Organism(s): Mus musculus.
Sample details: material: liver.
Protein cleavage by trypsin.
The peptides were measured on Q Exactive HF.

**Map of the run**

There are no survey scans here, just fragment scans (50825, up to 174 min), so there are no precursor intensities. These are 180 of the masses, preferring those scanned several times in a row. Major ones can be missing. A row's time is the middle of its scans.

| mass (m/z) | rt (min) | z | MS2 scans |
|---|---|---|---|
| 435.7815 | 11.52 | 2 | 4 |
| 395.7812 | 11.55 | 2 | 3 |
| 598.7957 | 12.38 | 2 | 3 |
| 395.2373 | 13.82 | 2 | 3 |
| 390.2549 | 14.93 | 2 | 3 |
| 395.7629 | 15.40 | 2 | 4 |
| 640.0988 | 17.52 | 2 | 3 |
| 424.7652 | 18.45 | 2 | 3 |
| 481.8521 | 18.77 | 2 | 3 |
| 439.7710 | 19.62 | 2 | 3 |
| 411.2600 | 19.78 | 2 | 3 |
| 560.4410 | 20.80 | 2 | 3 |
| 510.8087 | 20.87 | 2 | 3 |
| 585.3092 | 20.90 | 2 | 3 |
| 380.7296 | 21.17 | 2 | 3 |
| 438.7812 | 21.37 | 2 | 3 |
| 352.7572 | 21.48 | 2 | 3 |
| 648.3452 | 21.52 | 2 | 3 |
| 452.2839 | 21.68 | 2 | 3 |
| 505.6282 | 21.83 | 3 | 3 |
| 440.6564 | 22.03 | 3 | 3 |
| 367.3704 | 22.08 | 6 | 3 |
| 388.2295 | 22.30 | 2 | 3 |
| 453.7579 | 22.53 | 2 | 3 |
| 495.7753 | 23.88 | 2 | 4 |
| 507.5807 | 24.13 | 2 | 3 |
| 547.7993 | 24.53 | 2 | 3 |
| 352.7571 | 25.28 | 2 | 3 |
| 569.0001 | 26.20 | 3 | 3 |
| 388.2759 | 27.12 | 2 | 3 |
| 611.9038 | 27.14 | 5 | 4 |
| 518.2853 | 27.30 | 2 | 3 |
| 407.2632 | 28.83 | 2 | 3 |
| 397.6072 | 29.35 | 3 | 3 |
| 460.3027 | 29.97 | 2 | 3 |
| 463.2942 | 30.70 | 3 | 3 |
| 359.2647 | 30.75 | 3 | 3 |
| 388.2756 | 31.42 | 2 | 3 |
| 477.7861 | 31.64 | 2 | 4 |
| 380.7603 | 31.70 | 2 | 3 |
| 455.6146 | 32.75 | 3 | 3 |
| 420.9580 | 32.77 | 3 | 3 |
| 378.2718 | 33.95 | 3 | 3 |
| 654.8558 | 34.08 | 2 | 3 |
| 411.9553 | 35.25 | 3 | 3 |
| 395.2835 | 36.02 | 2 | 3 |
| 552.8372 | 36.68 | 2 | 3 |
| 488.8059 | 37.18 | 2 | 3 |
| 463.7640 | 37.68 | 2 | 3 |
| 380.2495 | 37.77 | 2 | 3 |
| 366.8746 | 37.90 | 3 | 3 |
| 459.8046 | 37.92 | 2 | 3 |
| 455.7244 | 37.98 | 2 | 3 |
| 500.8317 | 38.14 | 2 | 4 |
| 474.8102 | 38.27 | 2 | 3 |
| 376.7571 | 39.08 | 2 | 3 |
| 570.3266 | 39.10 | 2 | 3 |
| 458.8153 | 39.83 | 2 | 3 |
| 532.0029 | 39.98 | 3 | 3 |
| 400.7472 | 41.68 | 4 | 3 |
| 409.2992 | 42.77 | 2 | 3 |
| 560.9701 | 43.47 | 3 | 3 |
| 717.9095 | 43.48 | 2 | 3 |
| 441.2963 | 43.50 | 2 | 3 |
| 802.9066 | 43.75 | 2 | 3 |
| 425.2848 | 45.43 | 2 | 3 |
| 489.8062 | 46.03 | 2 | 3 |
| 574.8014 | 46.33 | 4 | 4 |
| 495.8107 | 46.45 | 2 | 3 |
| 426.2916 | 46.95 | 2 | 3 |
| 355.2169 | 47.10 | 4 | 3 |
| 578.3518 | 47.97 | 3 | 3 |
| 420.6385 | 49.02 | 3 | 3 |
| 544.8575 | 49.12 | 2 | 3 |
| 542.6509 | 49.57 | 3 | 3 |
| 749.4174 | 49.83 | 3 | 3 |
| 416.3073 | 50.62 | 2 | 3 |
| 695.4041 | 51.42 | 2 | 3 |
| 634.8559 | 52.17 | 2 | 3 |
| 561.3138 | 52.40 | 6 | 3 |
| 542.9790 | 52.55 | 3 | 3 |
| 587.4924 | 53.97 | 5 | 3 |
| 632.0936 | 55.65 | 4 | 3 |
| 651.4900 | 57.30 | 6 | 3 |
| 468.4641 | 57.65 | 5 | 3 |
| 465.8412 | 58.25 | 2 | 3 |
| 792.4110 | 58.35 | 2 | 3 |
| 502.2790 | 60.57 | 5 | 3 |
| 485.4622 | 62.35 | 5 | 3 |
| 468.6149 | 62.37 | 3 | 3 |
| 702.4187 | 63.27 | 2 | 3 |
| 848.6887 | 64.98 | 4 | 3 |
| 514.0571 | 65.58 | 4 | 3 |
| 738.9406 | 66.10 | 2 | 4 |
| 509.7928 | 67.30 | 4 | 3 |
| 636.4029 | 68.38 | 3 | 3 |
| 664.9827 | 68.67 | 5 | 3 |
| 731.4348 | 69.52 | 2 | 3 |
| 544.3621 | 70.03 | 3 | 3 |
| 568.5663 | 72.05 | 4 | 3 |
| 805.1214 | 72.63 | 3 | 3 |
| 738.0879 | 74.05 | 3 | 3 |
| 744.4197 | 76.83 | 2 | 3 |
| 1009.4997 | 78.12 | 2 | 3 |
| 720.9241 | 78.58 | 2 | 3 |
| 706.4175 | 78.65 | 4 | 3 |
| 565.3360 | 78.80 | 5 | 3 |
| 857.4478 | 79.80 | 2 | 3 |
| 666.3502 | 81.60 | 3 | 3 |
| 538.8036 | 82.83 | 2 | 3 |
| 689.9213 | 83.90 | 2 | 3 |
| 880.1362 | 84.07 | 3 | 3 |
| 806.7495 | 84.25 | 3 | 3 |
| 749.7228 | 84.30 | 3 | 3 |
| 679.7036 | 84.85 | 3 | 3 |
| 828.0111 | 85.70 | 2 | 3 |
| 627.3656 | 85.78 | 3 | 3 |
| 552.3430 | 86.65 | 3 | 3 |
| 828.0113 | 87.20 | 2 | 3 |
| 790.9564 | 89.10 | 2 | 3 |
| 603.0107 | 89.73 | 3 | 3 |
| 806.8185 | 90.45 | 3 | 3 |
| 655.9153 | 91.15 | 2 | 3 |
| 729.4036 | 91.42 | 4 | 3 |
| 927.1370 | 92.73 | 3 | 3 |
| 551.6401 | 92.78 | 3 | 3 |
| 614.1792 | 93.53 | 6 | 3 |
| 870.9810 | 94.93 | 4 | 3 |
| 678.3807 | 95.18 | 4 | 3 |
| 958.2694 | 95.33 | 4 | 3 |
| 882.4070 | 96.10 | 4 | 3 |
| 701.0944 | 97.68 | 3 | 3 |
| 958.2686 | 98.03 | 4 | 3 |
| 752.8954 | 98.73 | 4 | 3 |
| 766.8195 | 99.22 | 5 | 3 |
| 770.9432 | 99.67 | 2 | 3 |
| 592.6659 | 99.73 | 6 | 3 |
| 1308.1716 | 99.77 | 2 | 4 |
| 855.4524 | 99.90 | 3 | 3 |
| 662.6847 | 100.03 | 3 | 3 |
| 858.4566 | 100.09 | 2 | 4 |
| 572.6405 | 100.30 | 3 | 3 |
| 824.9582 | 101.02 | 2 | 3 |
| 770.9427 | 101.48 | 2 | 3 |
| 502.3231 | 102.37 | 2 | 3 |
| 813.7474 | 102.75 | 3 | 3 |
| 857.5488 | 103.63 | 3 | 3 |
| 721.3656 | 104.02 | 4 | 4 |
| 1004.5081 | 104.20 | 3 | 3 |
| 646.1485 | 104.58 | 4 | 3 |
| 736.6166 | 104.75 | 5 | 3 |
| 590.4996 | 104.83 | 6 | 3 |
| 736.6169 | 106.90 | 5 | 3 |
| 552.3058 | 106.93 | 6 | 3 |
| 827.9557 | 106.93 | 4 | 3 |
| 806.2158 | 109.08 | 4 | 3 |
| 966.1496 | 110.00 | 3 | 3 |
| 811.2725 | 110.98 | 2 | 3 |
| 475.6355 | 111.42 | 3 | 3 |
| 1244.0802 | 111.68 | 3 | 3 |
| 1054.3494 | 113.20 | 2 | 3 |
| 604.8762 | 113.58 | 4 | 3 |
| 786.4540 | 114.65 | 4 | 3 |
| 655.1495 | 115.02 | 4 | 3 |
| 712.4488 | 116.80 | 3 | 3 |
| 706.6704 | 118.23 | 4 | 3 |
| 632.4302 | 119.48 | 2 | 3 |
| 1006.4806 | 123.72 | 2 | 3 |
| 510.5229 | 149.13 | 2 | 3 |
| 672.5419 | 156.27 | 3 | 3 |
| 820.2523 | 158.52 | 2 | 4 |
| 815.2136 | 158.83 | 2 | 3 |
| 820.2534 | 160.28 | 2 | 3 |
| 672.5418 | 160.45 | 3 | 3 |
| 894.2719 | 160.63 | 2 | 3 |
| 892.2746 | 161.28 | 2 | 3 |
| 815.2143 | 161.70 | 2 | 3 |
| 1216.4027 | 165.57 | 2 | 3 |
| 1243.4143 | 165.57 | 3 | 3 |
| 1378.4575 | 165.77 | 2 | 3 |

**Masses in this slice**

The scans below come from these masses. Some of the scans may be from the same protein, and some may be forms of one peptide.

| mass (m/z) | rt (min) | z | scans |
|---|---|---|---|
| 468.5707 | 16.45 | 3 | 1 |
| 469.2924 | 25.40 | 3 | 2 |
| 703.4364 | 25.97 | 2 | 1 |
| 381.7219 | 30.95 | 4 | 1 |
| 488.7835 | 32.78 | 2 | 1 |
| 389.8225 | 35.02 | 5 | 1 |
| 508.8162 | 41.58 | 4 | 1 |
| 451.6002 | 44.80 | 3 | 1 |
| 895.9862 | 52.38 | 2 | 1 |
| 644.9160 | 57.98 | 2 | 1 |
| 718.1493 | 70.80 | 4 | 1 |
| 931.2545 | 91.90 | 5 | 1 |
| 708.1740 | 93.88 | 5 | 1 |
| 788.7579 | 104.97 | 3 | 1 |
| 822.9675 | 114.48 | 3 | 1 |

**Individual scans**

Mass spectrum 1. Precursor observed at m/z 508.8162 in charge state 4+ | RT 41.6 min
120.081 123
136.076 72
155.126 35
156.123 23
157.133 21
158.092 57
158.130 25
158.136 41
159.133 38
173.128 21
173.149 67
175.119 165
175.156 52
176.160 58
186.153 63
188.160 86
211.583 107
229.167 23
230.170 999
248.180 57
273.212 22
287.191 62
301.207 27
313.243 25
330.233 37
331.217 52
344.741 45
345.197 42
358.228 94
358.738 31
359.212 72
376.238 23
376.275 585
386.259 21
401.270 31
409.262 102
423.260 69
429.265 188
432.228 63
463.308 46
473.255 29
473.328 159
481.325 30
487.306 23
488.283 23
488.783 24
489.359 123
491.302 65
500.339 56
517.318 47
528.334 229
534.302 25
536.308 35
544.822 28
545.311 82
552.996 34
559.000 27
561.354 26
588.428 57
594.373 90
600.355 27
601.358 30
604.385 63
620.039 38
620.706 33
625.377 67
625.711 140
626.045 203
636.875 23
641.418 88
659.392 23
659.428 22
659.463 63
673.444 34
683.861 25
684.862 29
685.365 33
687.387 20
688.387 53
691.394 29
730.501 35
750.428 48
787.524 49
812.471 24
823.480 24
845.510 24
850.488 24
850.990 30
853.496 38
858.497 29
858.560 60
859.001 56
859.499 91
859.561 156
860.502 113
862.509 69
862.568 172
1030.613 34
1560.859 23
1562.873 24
Best hit: [+229.1629]-EK[+229.1629]EPEK[+229.1629]LDK[+229.1629]
Est. probability: 0.99
Other candidates: nothing close
Matched peaks: whole tag at 230.170, a1 at 331.217, b2 2+ at 358.738, b1 at 359.212, y1 at 376.275, b3 2+ at 423.260, y4 2+ at 481.325, y2 at 491.302, b5 2+ at 536.308, b8 3+ at 552.996, y6 2+ at 594.373, y3 at 604.385, b3 at 845.510

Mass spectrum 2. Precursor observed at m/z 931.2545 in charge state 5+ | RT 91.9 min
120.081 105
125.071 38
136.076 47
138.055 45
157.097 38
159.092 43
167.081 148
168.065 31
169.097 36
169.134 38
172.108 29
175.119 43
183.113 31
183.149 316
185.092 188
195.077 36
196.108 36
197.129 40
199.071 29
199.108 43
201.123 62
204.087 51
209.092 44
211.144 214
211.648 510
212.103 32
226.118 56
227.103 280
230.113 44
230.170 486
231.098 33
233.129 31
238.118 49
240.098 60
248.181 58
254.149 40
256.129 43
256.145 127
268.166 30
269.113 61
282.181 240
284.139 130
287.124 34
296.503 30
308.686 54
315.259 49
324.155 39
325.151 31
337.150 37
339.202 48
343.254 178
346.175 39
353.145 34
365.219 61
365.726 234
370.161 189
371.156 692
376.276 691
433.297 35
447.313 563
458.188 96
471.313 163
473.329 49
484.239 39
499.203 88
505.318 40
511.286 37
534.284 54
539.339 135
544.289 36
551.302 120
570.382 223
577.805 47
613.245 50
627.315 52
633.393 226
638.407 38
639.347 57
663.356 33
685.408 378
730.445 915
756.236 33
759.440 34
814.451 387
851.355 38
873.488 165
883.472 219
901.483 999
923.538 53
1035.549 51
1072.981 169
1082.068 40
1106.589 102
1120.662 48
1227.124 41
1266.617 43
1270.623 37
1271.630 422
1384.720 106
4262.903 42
Best hit: [+229.1629]-IQVDESPSADLLGSPEPLATQQPQEEEEHC[+57.0215]ASSMPWAK[+229.1629] isolated at M+2
Est. probability: 0.85
Other candidates: nothing close
Matched peaks: internal SP-CO at 157.097, Imm-W at 159.092, internal SP-H2O at 167.081, internal PL-CO at 183.149, internal SP at 185.092, internal PE-CO at 199.108, internal PE-H2O at 209.092, internal PL at 211.144, internal TQ-H2O at 212.103, internal QP at 226.118, internal PE at 227.103, internal TQ at 230.113, whole tag at 230.170, internal PSA-H2O at 238.118, internal PSA at 256.129, internal PW-CO at 256.145, internal PLA at 282.181, internal PW at 284.139, y3-NH3 2+ at 308.686, a1 at 315.259, internal PEP at 324.155, b1 at 343.254, y4 2+ at 365.726, internal PSAD at 371.156, y1 at 376.276, y2 at 447.313, b2 at 471.313, internal PSADL at 484.239, internal PLATQ at 511.286, b3 at 570.382, internal PQEEE at 613.245, y3 at 633.393, internal PLATQQ at 639.347, b4 at 685.408, y4 at 730.445, b5 at 814.451, a6 at 873.488, b6-H2O at 883.472, b6 at 901.483, y7 at 1035.549, y16 2+ at 1072.981, y8 at 1106.589, y9 at 1266.617, b10 at 1271.630, b11 at 1384.720

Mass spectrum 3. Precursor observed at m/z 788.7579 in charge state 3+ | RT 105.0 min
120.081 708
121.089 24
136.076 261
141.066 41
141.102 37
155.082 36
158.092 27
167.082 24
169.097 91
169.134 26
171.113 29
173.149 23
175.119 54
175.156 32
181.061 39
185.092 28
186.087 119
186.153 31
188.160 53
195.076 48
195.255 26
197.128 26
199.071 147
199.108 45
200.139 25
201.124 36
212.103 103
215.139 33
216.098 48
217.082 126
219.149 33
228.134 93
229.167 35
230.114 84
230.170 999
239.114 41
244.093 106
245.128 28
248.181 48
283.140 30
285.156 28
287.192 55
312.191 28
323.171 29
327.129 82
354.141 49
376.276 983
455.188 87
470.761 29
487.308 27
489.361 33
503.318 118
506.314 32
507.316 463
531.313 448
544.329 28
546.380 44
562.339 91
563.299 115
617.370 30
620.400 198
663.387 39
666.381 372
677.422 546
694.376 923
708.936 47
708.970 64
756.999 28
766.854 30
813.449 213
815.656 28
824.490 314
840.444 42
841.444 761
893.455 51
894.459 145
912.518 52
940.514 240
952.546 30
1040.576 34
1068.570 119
Best hit: [+229.1629]-GPFYFVQGADTQFGLMK[+229.1629]
Est. probability: 0.90
Other candidates: nothing close
Matched peaks: Imm-F at 120.081, Imm-Y at 136.076, internal QG-CO at 158.092, internal GL at 171.113, internal QG at 186.087, internal DT-H2O at 199.071, internal VQ-CO at 200.139, internal TQ-H2O at 212.103, internal DT at 217.082, internal VQ at 228.134, internal TQ at 230.114, whole tag at 230.170, internal GAD at 244.093, internal PF at 245.128, internal VQG at 285.156, b1 at 287.192, y1 at 376.276, a3 at 503.318, y2 at 507.316, b3 at 531.313, y3 at 620.400, a4 at 666.381, y4 at 677.422, b4 at 694.376, a5 at 813.449, y5 at 824.490, b5 at 841.444, a6 at 912.518, b6 at 940.514, y6 at 952.546, a7 at 1040.576, b7 at 1068.570

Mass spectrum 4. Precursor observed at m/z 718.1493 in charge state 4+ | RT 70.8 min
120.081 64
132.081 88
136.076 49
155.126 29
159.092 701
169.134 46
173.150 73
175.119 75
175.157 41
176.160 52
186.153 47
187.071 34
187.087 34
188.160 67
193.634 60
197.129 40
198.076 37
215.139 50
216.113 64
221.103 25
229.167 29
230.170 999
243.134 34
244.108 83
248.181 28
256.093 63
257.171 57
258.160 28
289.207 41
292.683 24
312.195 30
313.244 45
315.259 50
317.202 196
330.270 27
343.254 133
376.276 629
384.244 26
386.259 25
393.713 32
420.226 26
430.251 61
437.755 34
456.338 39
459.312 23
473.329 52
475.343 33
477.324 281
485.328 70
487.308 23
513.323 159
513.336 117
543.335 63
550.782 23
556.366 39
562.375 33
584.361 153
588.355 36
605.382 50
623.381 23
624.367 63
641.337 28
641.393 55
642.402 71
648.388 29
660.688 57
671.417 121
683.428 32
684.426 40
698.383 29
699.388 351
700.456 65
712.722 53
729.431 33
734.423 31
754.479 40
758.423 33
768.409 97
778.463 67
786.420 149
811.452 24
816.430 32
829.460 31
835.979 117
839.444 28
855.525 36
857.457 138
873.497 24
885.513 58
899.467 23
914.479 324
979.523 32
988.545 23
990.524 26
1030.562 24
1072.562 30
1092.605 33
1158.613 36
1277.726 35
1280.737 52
Best hit: [+229.1629]-SPVADSAGWVDVDK[+229.1629]ETLQHK[+229.1629]
Est. probability: 0.99
Other candidates: nothing close
Matched peaks: Imm-W at 159.092, internal PV-CO at 169.134, internal AD at 187.071, internal PV at 197.129, internal TL at 215.139, internal GW-CO at 216.113, whole tag at 230.170, internal GW at 244.108, y2 2+ at 257.171, a1 at 289.207, b1 at 317.202, y1 at 376.276, a2 at 386.259, internal K[+229.1629]E-CO at 459.312, a3 at 485.328, internal K[+229.1629]E at 487.308, b3 at 513.323, y2 at 513.336, a4 at 556.366, b4 at 584.361, internal K[+229.1629]ET at 588.355, y3-H2O at 623.381, y3-NH3 at 624.367, y3 at 641.393, y7 2+ at 671.417, b5 at 699.388, y4 at 754.479, a6 at 758.423, b6-H2O at 768.409, y9 2+ at 778.463, b6 at 786.420, a7 at 829.460, y10 2+ at 835.979, b7-H2O at 839.444, y5 at 855.525, b7 at 857.457, y11 2+ at 885.513, b8 at 914.479

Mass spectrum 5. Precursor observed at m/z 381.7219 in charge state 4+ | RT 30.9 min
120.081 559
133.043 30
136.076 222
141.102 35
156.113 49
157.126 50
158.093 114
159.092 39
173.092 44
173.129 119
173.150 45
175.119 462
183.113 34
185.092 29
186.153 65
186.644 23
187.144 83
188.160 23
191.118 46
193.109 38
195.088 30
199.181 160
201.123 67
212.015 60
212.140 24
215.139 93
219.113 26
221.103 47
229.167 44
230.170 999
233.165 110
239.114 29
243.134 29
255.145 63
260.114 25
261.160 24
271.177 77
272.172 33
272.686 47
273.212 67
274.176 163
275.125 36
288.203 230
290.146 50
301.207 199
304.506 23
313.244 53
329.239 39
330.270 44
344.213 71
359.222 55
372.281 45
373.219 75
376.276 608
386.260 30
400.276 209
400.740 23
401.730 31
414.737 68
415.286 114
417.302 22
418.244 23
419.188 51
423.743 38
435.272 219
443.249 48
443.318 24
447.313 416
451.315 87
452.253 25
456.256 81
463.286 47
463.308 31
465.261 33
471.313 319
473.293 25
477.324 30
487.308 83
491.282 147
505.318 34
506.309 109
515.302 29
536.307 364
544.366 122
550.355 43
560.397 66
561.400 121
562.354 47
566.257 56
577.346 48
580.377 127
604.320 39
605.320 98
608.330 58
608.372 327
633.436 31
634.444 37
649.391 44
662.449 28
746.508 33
Best hit: [+229.1629]-AVAHHTTAAFIR
Est. probability: 0.99
Other candidates: nothing close
Matched peaks: Imm-F at 120.081, y1-NH3 at 158.093, y1 at 175.119, whole tag at 230.170, y2-NH3 at 271.177, a1 at 273.212, y2 at 288.203, b1 at 301.207, a2 at 372.281, b5 2+ at 373.219, b2 at 400.276, b6-H2O 2+ at 414.737, y3-NH3 at 418.244, b6 2+ at 423.743, y3 at 435.272, a3 at 443.318, b7-H2O 2+ at 465.261, b3 at 471.313, y4 at 506.309, y5 at 577.346, a4 at 580.377, b4 at 608.372

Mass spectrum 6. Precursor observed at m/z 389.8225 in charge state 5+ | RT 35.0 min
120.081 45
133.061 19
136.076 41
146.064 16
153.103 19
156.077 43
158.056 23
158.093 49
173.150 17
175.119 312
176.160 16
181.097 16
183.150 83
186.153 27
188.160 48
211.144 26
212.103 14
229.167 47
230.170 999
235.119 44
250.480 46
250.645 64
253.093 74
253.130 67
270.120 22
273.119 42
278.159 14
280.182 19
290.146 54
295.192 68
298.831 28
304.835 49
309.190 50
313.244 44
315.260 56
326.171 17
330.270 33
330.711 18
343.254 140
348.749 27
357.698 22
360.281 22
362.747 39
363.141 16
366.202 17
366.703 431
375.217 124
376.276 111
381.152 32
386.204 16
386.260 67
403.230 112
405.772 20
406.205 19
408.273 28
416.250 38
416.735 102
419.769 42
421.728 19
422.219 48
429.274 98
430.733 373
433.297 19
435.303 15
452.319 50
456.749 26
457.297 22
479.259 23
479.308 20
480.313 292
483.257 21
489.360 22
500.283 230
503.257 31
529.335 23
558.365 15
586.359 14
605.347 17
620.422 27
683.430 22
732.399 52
Best hit: [+229.1629]-IHHDQPMK[+229.1629]PLDR
Est. probability: 0.99
Other candidates: nothing close
Matched peaks: y1-NH3 at 158.093, y1 at 175.119, internal PL-CO at 183.150, internal PL at 211.144, whole tag at 230.170, y4 2+ at 250.645, internal HD at 253.093, y2-NH3 at 273.119, y2 at 290.146, b3 2+ at 309.190, a1 at 315.260, internal PLD at 326.171, b1 at 343.254, b4-H2O 2+ at 357.698, b4 2+ at 366.703, internal HDQ at 381.152, y3-NH3 at 386.204, y3 at 403.230, b5-H2O 2+ at 421.728, b5-NH3 2+ at 422.219, y5 2+ at 429.274, b5 2+ at 430.733, a2 at 452.319, b6 2+ at 479.259, b2 at 480.313, y4-NH3 at 483.257, y4 at 500.283, internal PMK[+229.1629] at 586.359, internal K[+229.1629]PLD at 683.430, b4 at 732.399

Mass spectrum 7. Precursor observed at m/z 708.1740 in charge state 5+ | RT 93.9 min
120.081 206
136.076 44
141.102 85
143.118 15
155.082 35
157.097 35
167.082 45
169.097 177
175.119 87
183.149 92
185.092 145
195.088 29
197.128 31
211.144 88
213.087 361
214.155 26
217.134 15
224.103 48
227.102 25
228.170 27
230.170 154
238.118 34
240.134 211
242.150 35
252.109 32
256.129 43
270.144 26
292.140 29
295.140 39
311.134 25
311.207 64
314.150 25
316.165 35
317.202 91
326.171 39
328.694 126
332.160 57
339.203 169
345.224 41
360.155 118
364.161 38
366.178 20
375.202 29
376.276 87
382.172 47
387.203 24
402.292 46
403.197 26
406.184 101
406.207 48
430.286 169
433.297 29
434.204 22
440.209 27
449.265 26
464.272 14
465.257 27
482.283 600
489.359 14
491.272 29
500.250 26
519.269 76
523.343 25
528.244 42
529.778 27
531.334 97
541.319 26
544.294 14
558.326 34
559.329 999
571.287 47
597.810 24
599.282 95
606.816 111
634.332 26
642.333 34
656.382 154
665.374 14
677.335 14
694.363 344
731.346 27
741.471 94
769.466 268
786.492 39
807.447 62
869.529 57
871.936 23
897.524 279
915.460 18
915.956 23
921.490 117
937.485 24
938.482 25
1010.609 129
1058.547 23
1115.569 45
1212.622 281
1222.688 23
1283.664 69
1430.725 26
Best hit: [+229.1629]-SLEPLQLPDFPAAVSGPSAFAPGHNIPDHGLR
Est. probability: 0.99
Other candidates: nothing close
Matched peaks: Imm-F at 120.081, internal PA-CO at 141.102, internal GP at 155.082, internal PS-CO at 157.097, internal PS-H2O at 167.082, internal PA at 169.097, y1 at 175.119, internal PL-CO at 183.149, internal PS at 185.092, internal GH at 195.088, internal PL at 211.144, internal PD at 213.087, internal LQ-CO at 214.155, internal EP at 227.102, whole tag at 230.170, internal PSA-H2O at 238.118, internal PAA at 240.134, internal LQ at 242.150, internal HN at 252.109, internal PSA at 256.129, internal PGH at 292.140, internal FPA at 316.165, b1 at 317.202, internal LPD at 326.171, internal PLQ at 339.203, y3 at 345.224, internal PDF at 360.155, internal FPAA at 387.203, a2 at 402.292, internal PSAF at 403.197, internal PGHN at 406.184, b2 at 430.286, y4-H2O at 464.272, y4-NH3 at 465.257, y4 at 482.283, internal PGHNI at 519.269, internal PDFPA at 528.244, y9 2+ at 529.778, a3 at 531.334, b3-H2O at 541.319, b3 at 559.329, internal PSAFAP at 571.287, y11-H2O 2+ at 597.810, internal PDFPAA at 599.282, y11 2+ at 606.816, y12 2+ at 642.333, b4 at 656.382, y6-NH3 at 677.335, y6 at 694.363, a5 at 741.471, b5 at 769.466, y7 at 807.447, a6 at 869.529, y17 2+ at 871.936, b6 at 897.524, y18 2+ at 915.460, y18 2+ isotope at 915.956, y8 at 921.490, b7 at 1010.609, y9 at 1058.547, y10 at 1115.569, y11 at 1212.622, b9 at 1222.688, y12 at 1283.664, y13 at 1430.725

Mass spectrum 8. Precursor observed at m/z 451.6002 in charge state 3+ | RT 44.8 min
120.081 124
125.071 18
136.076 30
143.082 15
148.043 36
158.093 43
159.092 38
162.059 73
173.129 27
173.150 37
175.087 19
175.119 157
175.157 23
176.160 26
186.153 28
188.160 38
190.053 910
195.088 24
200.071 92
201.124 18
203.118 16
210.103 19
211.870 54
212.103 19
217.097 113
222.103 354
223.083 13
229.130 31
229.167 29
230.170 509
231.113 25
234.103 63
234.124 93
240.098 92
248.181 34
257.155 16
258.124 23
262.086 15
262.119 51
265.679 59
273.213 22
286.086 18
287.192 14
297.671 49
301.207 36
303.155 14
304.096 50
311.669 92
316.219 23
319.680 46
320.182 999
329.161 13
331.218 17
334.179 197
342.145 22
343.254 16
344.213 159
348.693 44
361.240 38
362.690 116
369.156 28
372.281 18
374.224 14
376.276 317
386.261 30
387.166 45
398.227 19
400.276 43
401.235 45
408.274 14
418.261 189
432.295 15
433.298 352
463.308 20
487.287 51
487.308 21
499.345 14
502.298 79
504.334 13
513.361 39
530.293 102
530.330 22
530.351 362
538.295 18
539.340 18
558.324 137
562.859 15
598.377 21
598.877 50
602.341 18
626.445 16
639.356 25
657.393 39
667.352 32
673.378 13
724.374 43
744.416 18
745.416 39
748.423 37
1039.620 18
Best hit: [+229.1629]-NWHGVPGK[+229.1629]
Est. probability: 0.99
Other candidates: nothing close
Matched peaks: Imm-W at 159.092, whole tag at 230.170, y3 2+ at 265.679, a1 at 316.219, b3 2+ at 334.179, b1 at 344.213, b4 2+ at 362.690, y1 at 376.276, y2 at 433.298, a2 at 502.298, b2 at 530.293, y3 at 530.351, a3 at 639.356, b3 at 667.352, b4 at 724.374

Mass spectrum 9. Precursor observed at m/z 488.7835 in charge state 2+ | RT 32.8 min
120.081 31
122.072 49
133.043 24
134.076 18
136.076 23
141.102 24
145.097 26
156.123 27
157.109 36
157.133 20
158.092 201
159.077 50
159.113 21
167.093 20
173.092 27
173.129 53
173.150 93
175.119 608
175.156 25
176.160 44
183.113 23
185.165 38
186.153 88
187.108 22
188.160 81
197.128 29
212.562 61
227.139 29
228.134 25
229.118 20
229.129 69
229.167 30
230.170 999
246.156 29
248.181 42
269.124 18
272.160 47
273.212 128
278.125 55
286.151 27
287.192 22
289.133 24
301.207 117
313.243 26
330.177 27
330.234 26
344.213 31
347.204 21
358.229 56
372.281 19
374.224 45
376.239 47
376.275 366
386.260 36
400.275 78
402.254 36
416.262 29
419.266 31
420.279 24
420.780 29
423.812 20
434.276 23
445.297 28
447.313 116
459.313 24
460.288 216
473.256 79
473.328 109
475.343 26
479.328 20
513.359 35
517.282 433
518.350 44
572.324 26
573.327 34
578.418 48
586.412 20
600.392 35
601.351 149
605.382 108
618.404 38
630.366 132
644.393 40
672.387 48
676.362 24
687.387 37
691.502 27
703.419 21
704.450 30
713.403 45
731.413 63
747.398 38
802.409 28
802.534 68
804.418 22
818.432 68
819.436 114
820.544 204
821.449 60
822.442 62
Best hit: [+229.1629]-ATDLTAR
Est. probability: 0.98
Other candidates: nothing close
Matched peaks: y1-H2O at 157.109, y1-NH3 at 158.092, y1 at 175.119, y2-NH3 at 229.129, whole tag at 230.170, y2 at 246.156, a1 at 273.212, b1 at 301.207, y3-NH3 at 330.177, y3 at 347.204, b2 at 402.254, y4 at 460.288, b3 at 517.282, b4 at 630.366, y6 at 676.362, a5 at 703.419, b5-H2O at 713.403, b5 at 731.413

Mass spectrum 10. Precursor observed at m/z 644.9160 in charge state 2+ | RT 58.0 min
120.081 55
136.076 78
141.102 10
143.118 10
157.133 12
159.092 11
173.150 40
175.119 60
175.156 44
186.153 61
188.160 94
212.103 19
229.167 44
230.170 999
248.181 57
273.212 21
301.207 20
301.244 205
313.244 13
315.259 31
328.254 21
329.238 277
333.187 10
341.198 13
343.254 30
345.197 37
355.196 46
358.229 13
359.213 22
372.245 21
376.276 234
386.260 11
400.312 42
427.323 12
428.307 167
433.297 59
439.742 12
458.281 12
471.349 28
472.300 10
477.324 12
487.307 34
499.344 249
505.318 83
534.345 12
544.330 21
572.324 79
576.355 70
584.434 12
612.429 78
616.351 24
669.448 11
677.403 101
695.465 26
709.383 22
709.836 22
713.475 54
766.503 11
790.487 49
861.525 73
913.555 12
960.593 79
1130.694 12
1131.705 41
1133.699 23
Best hit: [+229.1629]-VVAITAEK[+229.1629]
Est. probability: 0.99
Other candidates: nothing close
Matched peaks: whole tag at 230.170, a1 at 301.244, b1 at 329.238, y1 at 376.276, a2 at 400.312, b2 at 428.307, a3 at 471.349, y2-H2O at 487.307, b3 at 499.344, y2 at 505.318, y3 at 576.355, a4 at 584.434, b4 at 612.429, y4 at 677.403, b5-H2O at 695.465, b5 at 713.475, b6-H2O at 766.503, y5 at 790.487, y6 at 861.525, b7 at 913.555, y7 at 960.593

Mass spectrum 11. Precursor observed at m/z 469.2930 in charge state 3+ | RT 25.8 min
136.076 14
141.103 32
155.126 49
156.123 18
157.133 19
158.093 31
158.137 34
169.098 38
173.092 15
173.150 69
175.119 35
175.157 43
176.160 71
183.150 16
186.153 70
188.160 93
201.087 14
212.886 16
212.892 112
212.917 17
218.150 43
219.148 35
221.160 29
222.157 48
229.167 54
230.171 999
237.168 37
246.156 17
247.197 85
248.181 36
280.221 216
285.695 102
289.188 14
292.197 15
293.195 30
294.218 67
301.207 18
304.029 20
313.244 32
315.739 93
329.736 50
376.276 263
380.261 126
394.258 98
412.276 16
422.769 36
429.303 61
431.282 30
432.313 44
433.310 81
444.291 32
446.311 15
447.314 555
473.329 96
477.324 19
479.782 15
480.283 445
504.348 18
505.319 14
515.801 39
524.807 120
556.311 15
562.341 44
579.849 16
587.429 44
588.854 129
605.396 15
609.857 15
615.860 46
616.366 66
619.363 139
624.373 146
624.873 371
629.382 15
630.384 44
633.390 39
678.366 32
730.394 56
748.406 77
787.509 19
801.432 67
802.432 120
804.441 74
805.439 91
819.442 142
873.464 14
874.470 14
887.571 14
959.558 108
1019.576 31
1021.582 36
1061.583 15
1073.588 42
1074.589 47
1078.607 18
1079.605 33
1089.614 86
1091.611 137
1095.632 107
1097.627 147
Best hit: [+229.1629]-K[+229.1629]AEGDAK[+229.1629]
Est. probability: 0.99
Other candidates: nothing close
Matched peaks: whole tag at 230.171, b1 2+ at 294.218, b2 2+ at 329.736, y1 at 376.276, b3 2+ at 394.258, b4 2+ at 422.769, y2-H2O at 429.303, y2 at 447.314, b5 2+ at 480.283, b6 2+ at 515.801, y3 at 562.341, b1 at 587.429, y4 at 619.363, y5-H2O at 730.394, y5 at 748.406, b3 at 787.509, y6-H2O at 801.432, y6 at 819.442, b5 at 959.558

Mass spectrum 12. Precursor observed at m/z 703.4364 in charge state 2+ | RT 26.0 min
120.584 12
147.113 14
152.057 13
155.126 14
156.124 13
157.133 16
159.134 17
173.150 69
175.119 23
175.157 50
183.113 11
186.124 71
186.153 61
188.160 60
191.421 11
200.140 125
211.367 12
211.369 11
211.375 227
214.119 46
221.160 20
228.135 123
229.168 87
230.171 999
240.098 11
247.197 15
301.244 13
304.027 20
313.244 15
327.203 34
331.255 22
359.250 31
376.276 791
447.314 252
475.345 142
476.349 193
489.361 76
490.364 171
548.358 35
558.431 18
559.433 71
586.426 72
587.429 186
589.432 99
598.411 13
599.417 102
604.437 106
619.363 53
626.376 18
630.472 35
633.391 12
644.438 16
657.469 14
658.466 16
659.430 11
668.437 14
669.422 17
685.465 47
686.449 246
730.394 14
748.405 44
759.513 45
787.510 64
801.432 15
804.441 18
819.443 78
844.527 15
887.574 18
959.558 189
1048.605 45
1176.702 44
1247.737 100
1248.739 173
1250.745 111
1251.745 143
The same neutral mass as scan 11, at another charge and at about the same time. The peaks in common include that scan's b1, b3, b5, y1, y2, y4, y5 and y6.
Best hit: [+229.1629]-K[+229.1629]AEGDAK[+229.1629]
Est. probability: 0.99
Other candidates: nothing close
Matched peaks: whole tag at 230.171, y1-NH3 at 359.250, y1 at 376.276, y2 at 447.314, a1 at 559.433, b1 at 587.429, y4 at 619.363, a2 at 630.472, b2 at 658.466, y5-H2O at 730.394, y5 at 748.405, a3 at 759.513, b3 at 787.510, y6-H2O at 801.432, y6 at 819.443, b4 at 844.527, b5 at 959.558

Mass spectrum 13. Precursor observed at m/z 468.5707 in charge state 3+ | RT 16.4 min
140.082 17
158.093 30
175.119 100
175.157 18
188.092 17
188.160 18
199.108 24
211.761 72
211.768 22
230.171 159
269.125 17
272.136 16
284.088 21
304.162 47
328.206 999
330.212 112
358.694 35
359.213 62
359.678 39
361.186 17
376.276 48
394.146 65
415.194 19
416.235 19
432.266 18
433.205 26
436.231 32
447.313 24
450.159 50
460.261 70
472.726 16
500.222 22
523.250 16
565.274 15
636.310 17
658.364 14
Best hit: [+229.1629]-ETPEEREER
Est. probability: 0.99
Other candidates: nothing close
Matched peaks: y1-NH3 at 158.093, y1 at 175.119, whole tag at 230.171, y2 at 304.162, b1 at 359.213, y5 2+ at 359.678, y3-H2O at 415.194, a2 at 432.266, y3 at 433.205, b2 at 460.261, y7 2+ at 472.726, y8 2+ at 523.250

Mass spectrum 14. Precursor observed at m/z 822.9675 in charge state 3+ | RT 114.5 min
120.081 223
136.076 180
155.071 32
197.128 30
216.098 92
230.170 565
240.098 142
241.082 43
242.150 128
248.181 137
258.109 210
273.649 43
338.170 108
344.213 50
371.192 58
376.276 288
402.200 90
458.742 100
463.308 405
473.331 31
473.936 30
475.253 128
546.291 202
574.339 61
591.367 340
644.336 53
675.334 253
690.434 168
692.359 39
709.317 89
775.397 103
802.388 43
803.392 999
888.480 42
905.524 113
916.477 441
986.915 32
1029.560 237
Best hit: no reliable match

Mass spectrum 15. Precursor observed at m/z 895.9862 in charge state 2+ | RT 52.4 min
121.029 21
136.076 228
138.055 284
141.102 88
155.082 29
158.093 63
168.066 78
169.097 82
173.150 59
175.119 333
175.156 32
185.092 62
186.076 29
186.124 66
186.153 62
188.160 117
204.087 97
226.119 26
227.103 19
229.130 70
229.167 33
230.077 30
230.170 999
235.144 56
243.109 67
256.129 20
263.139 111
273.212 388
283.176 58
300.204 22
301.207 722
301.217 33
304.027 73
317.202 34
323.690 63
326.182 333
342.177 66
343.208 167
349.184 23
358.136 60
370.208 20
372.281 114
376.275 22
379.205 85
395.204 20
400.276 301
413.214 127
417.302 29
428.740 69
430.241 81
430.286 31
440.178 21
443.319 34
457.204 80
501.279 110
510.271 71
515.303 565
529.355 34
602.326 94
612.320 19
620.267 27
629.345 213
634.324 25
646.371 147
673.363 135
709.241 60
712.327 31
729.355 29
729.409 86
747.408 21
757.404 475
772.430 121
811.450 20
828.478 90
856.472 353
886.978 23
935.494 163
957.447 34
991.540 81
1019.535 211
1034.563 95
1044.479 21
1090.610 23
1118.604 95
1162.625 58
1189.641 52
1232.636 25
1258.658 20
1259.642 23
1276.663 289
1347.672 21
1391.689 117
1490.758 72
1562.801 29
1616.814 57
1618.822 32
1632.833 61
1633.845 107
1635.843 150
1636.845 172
Best hit: [+229.1629]-AVDNQVYVATASPAR
Est. probability: 0.99
Other candidates: nothing close
Matched peaks: Imm-Y at 136.076, internal PA-CO at 141.102, y1-NH3 at 158.093, internal PA at 169.097, y1 at 175.119, internal SP at 185.092, y2-NH3 at 229.130, internal DN at 230.077, whole tag at 230.170, internal VY-CO at 235.144, internal NQ at 243.109, internal ASP at 256.129, internal VY at 263.139, a1 at 273.212, b1 at 301.207, y3-NH3 at 326.182, internal NQV at 342.177, y3 at 343.208, internal DNQ at 358.136, a2 at 372.281, b2 at 400.276, y4-NH3 at 413.214, y4 at 430.241, internal VDNQ at 457.204, y5 at 501.279, b3 at 515.303, y6 at 602.326, b4-NH3 at 612.320, b4 at 629.345, y7 at 673.363, a5 at 729.409, b5 at 757.404, y8 at 772.430, a6 at 828.478, b6 at 856.472, precursor-H2O 2+ at 886.978, y9 at 935.494, a7 at 991.540, b7 at 1019.535, y10 at 1034.563, a8 at 1090.610, b8 at 1118.604, y11 at 1162.625, b9 at 1189.641, y12-H2O at 1258.658, y12-NH3 at 1259.642, y12 at 1276.663, y13 at 1391.689, y14 at 1490.758

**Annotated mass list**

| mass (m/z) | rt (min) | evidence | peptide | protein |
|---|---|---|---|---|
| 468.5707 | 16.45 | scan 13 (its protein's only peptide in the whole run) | [+229.1629]-ETPEEREER | gag-pro-pol (rests on one peptide) |
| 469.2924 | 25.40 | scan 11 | [+229.1629]-K[+229.1629]AEGDAK[+229.1629] | Hmgn2 |
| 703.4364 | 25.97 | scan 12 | [+229.1629]-K[+229.1629]AEGDAK[+229.1629] | Hmgn2 |
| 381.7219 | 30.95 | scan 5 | [+229.1629]-AVAHHTTAAFIR | Psmc4 |
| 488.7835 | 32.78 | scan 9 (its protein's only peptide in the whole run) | [+229.1629]-ATDLTAR | Pdxdc1 (rests on one peptide) |
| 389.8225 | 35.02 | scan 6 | [+229.1629]-IHHDQPMK[+229.1629]PLDR | Ugt2b17 |
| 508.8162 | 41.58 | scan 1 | [+229.1629]-EK[+229.1629]EPEK[+229.1629]LDK[+229.1629] | Sf3b2 |
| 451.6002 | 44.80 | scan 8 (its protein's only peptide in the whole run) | [+229.1629]-NWHGVPGK[+229.1629] | Vtn (or a close relative) (rests on one peptide) |
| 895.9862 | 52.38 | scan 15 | [+229.1629]-AVDNQVYVATASPAR | Nit2 |
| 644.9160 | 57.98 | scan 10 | [+229.1629]-VVAITAEK[+229.1629] | Cpped1 |
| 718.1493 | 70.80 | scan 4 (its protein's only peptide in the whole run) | [+229.1629]-SPVADSAGWVDVDK[+229.1629]ETLQHK[+229.1629] | Sqor (rests on one peptide) |
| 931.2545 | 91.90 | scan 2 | [+229.1629]-IQVDESPSADLLGSPEPLATQQPQEEEEHC[+57.0215]ASSMPWAK[+229.1629] isolated at M+2 | Mavs |
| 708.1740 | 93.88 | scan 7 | [+229.1629]-SLEPLQLPDFPAAVSGPSAFAPGHNIPDHGLR | Mavs |
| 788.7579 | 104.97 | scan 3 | [+229.1629]-GPFYFVQGADTQFGLMK[+229.1629] | Cpped1 |
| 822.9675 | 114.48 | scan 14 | not assigned | - |

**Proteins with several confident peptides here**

- Scans 2 and 7: 2 peptides of Mitochondrial antiviral-signaling protein (Mavs, Q8VCF0). These scans cover residues 104-135 and 441-478 of its 503 residues.
- Scans 3 and 10: 2 peptides of Serine/threonine-protein phosphatase CPPED1 (Cpped1, Q8BFS6). These scans cover residues 31-47 and 279-286 of its 312 residues.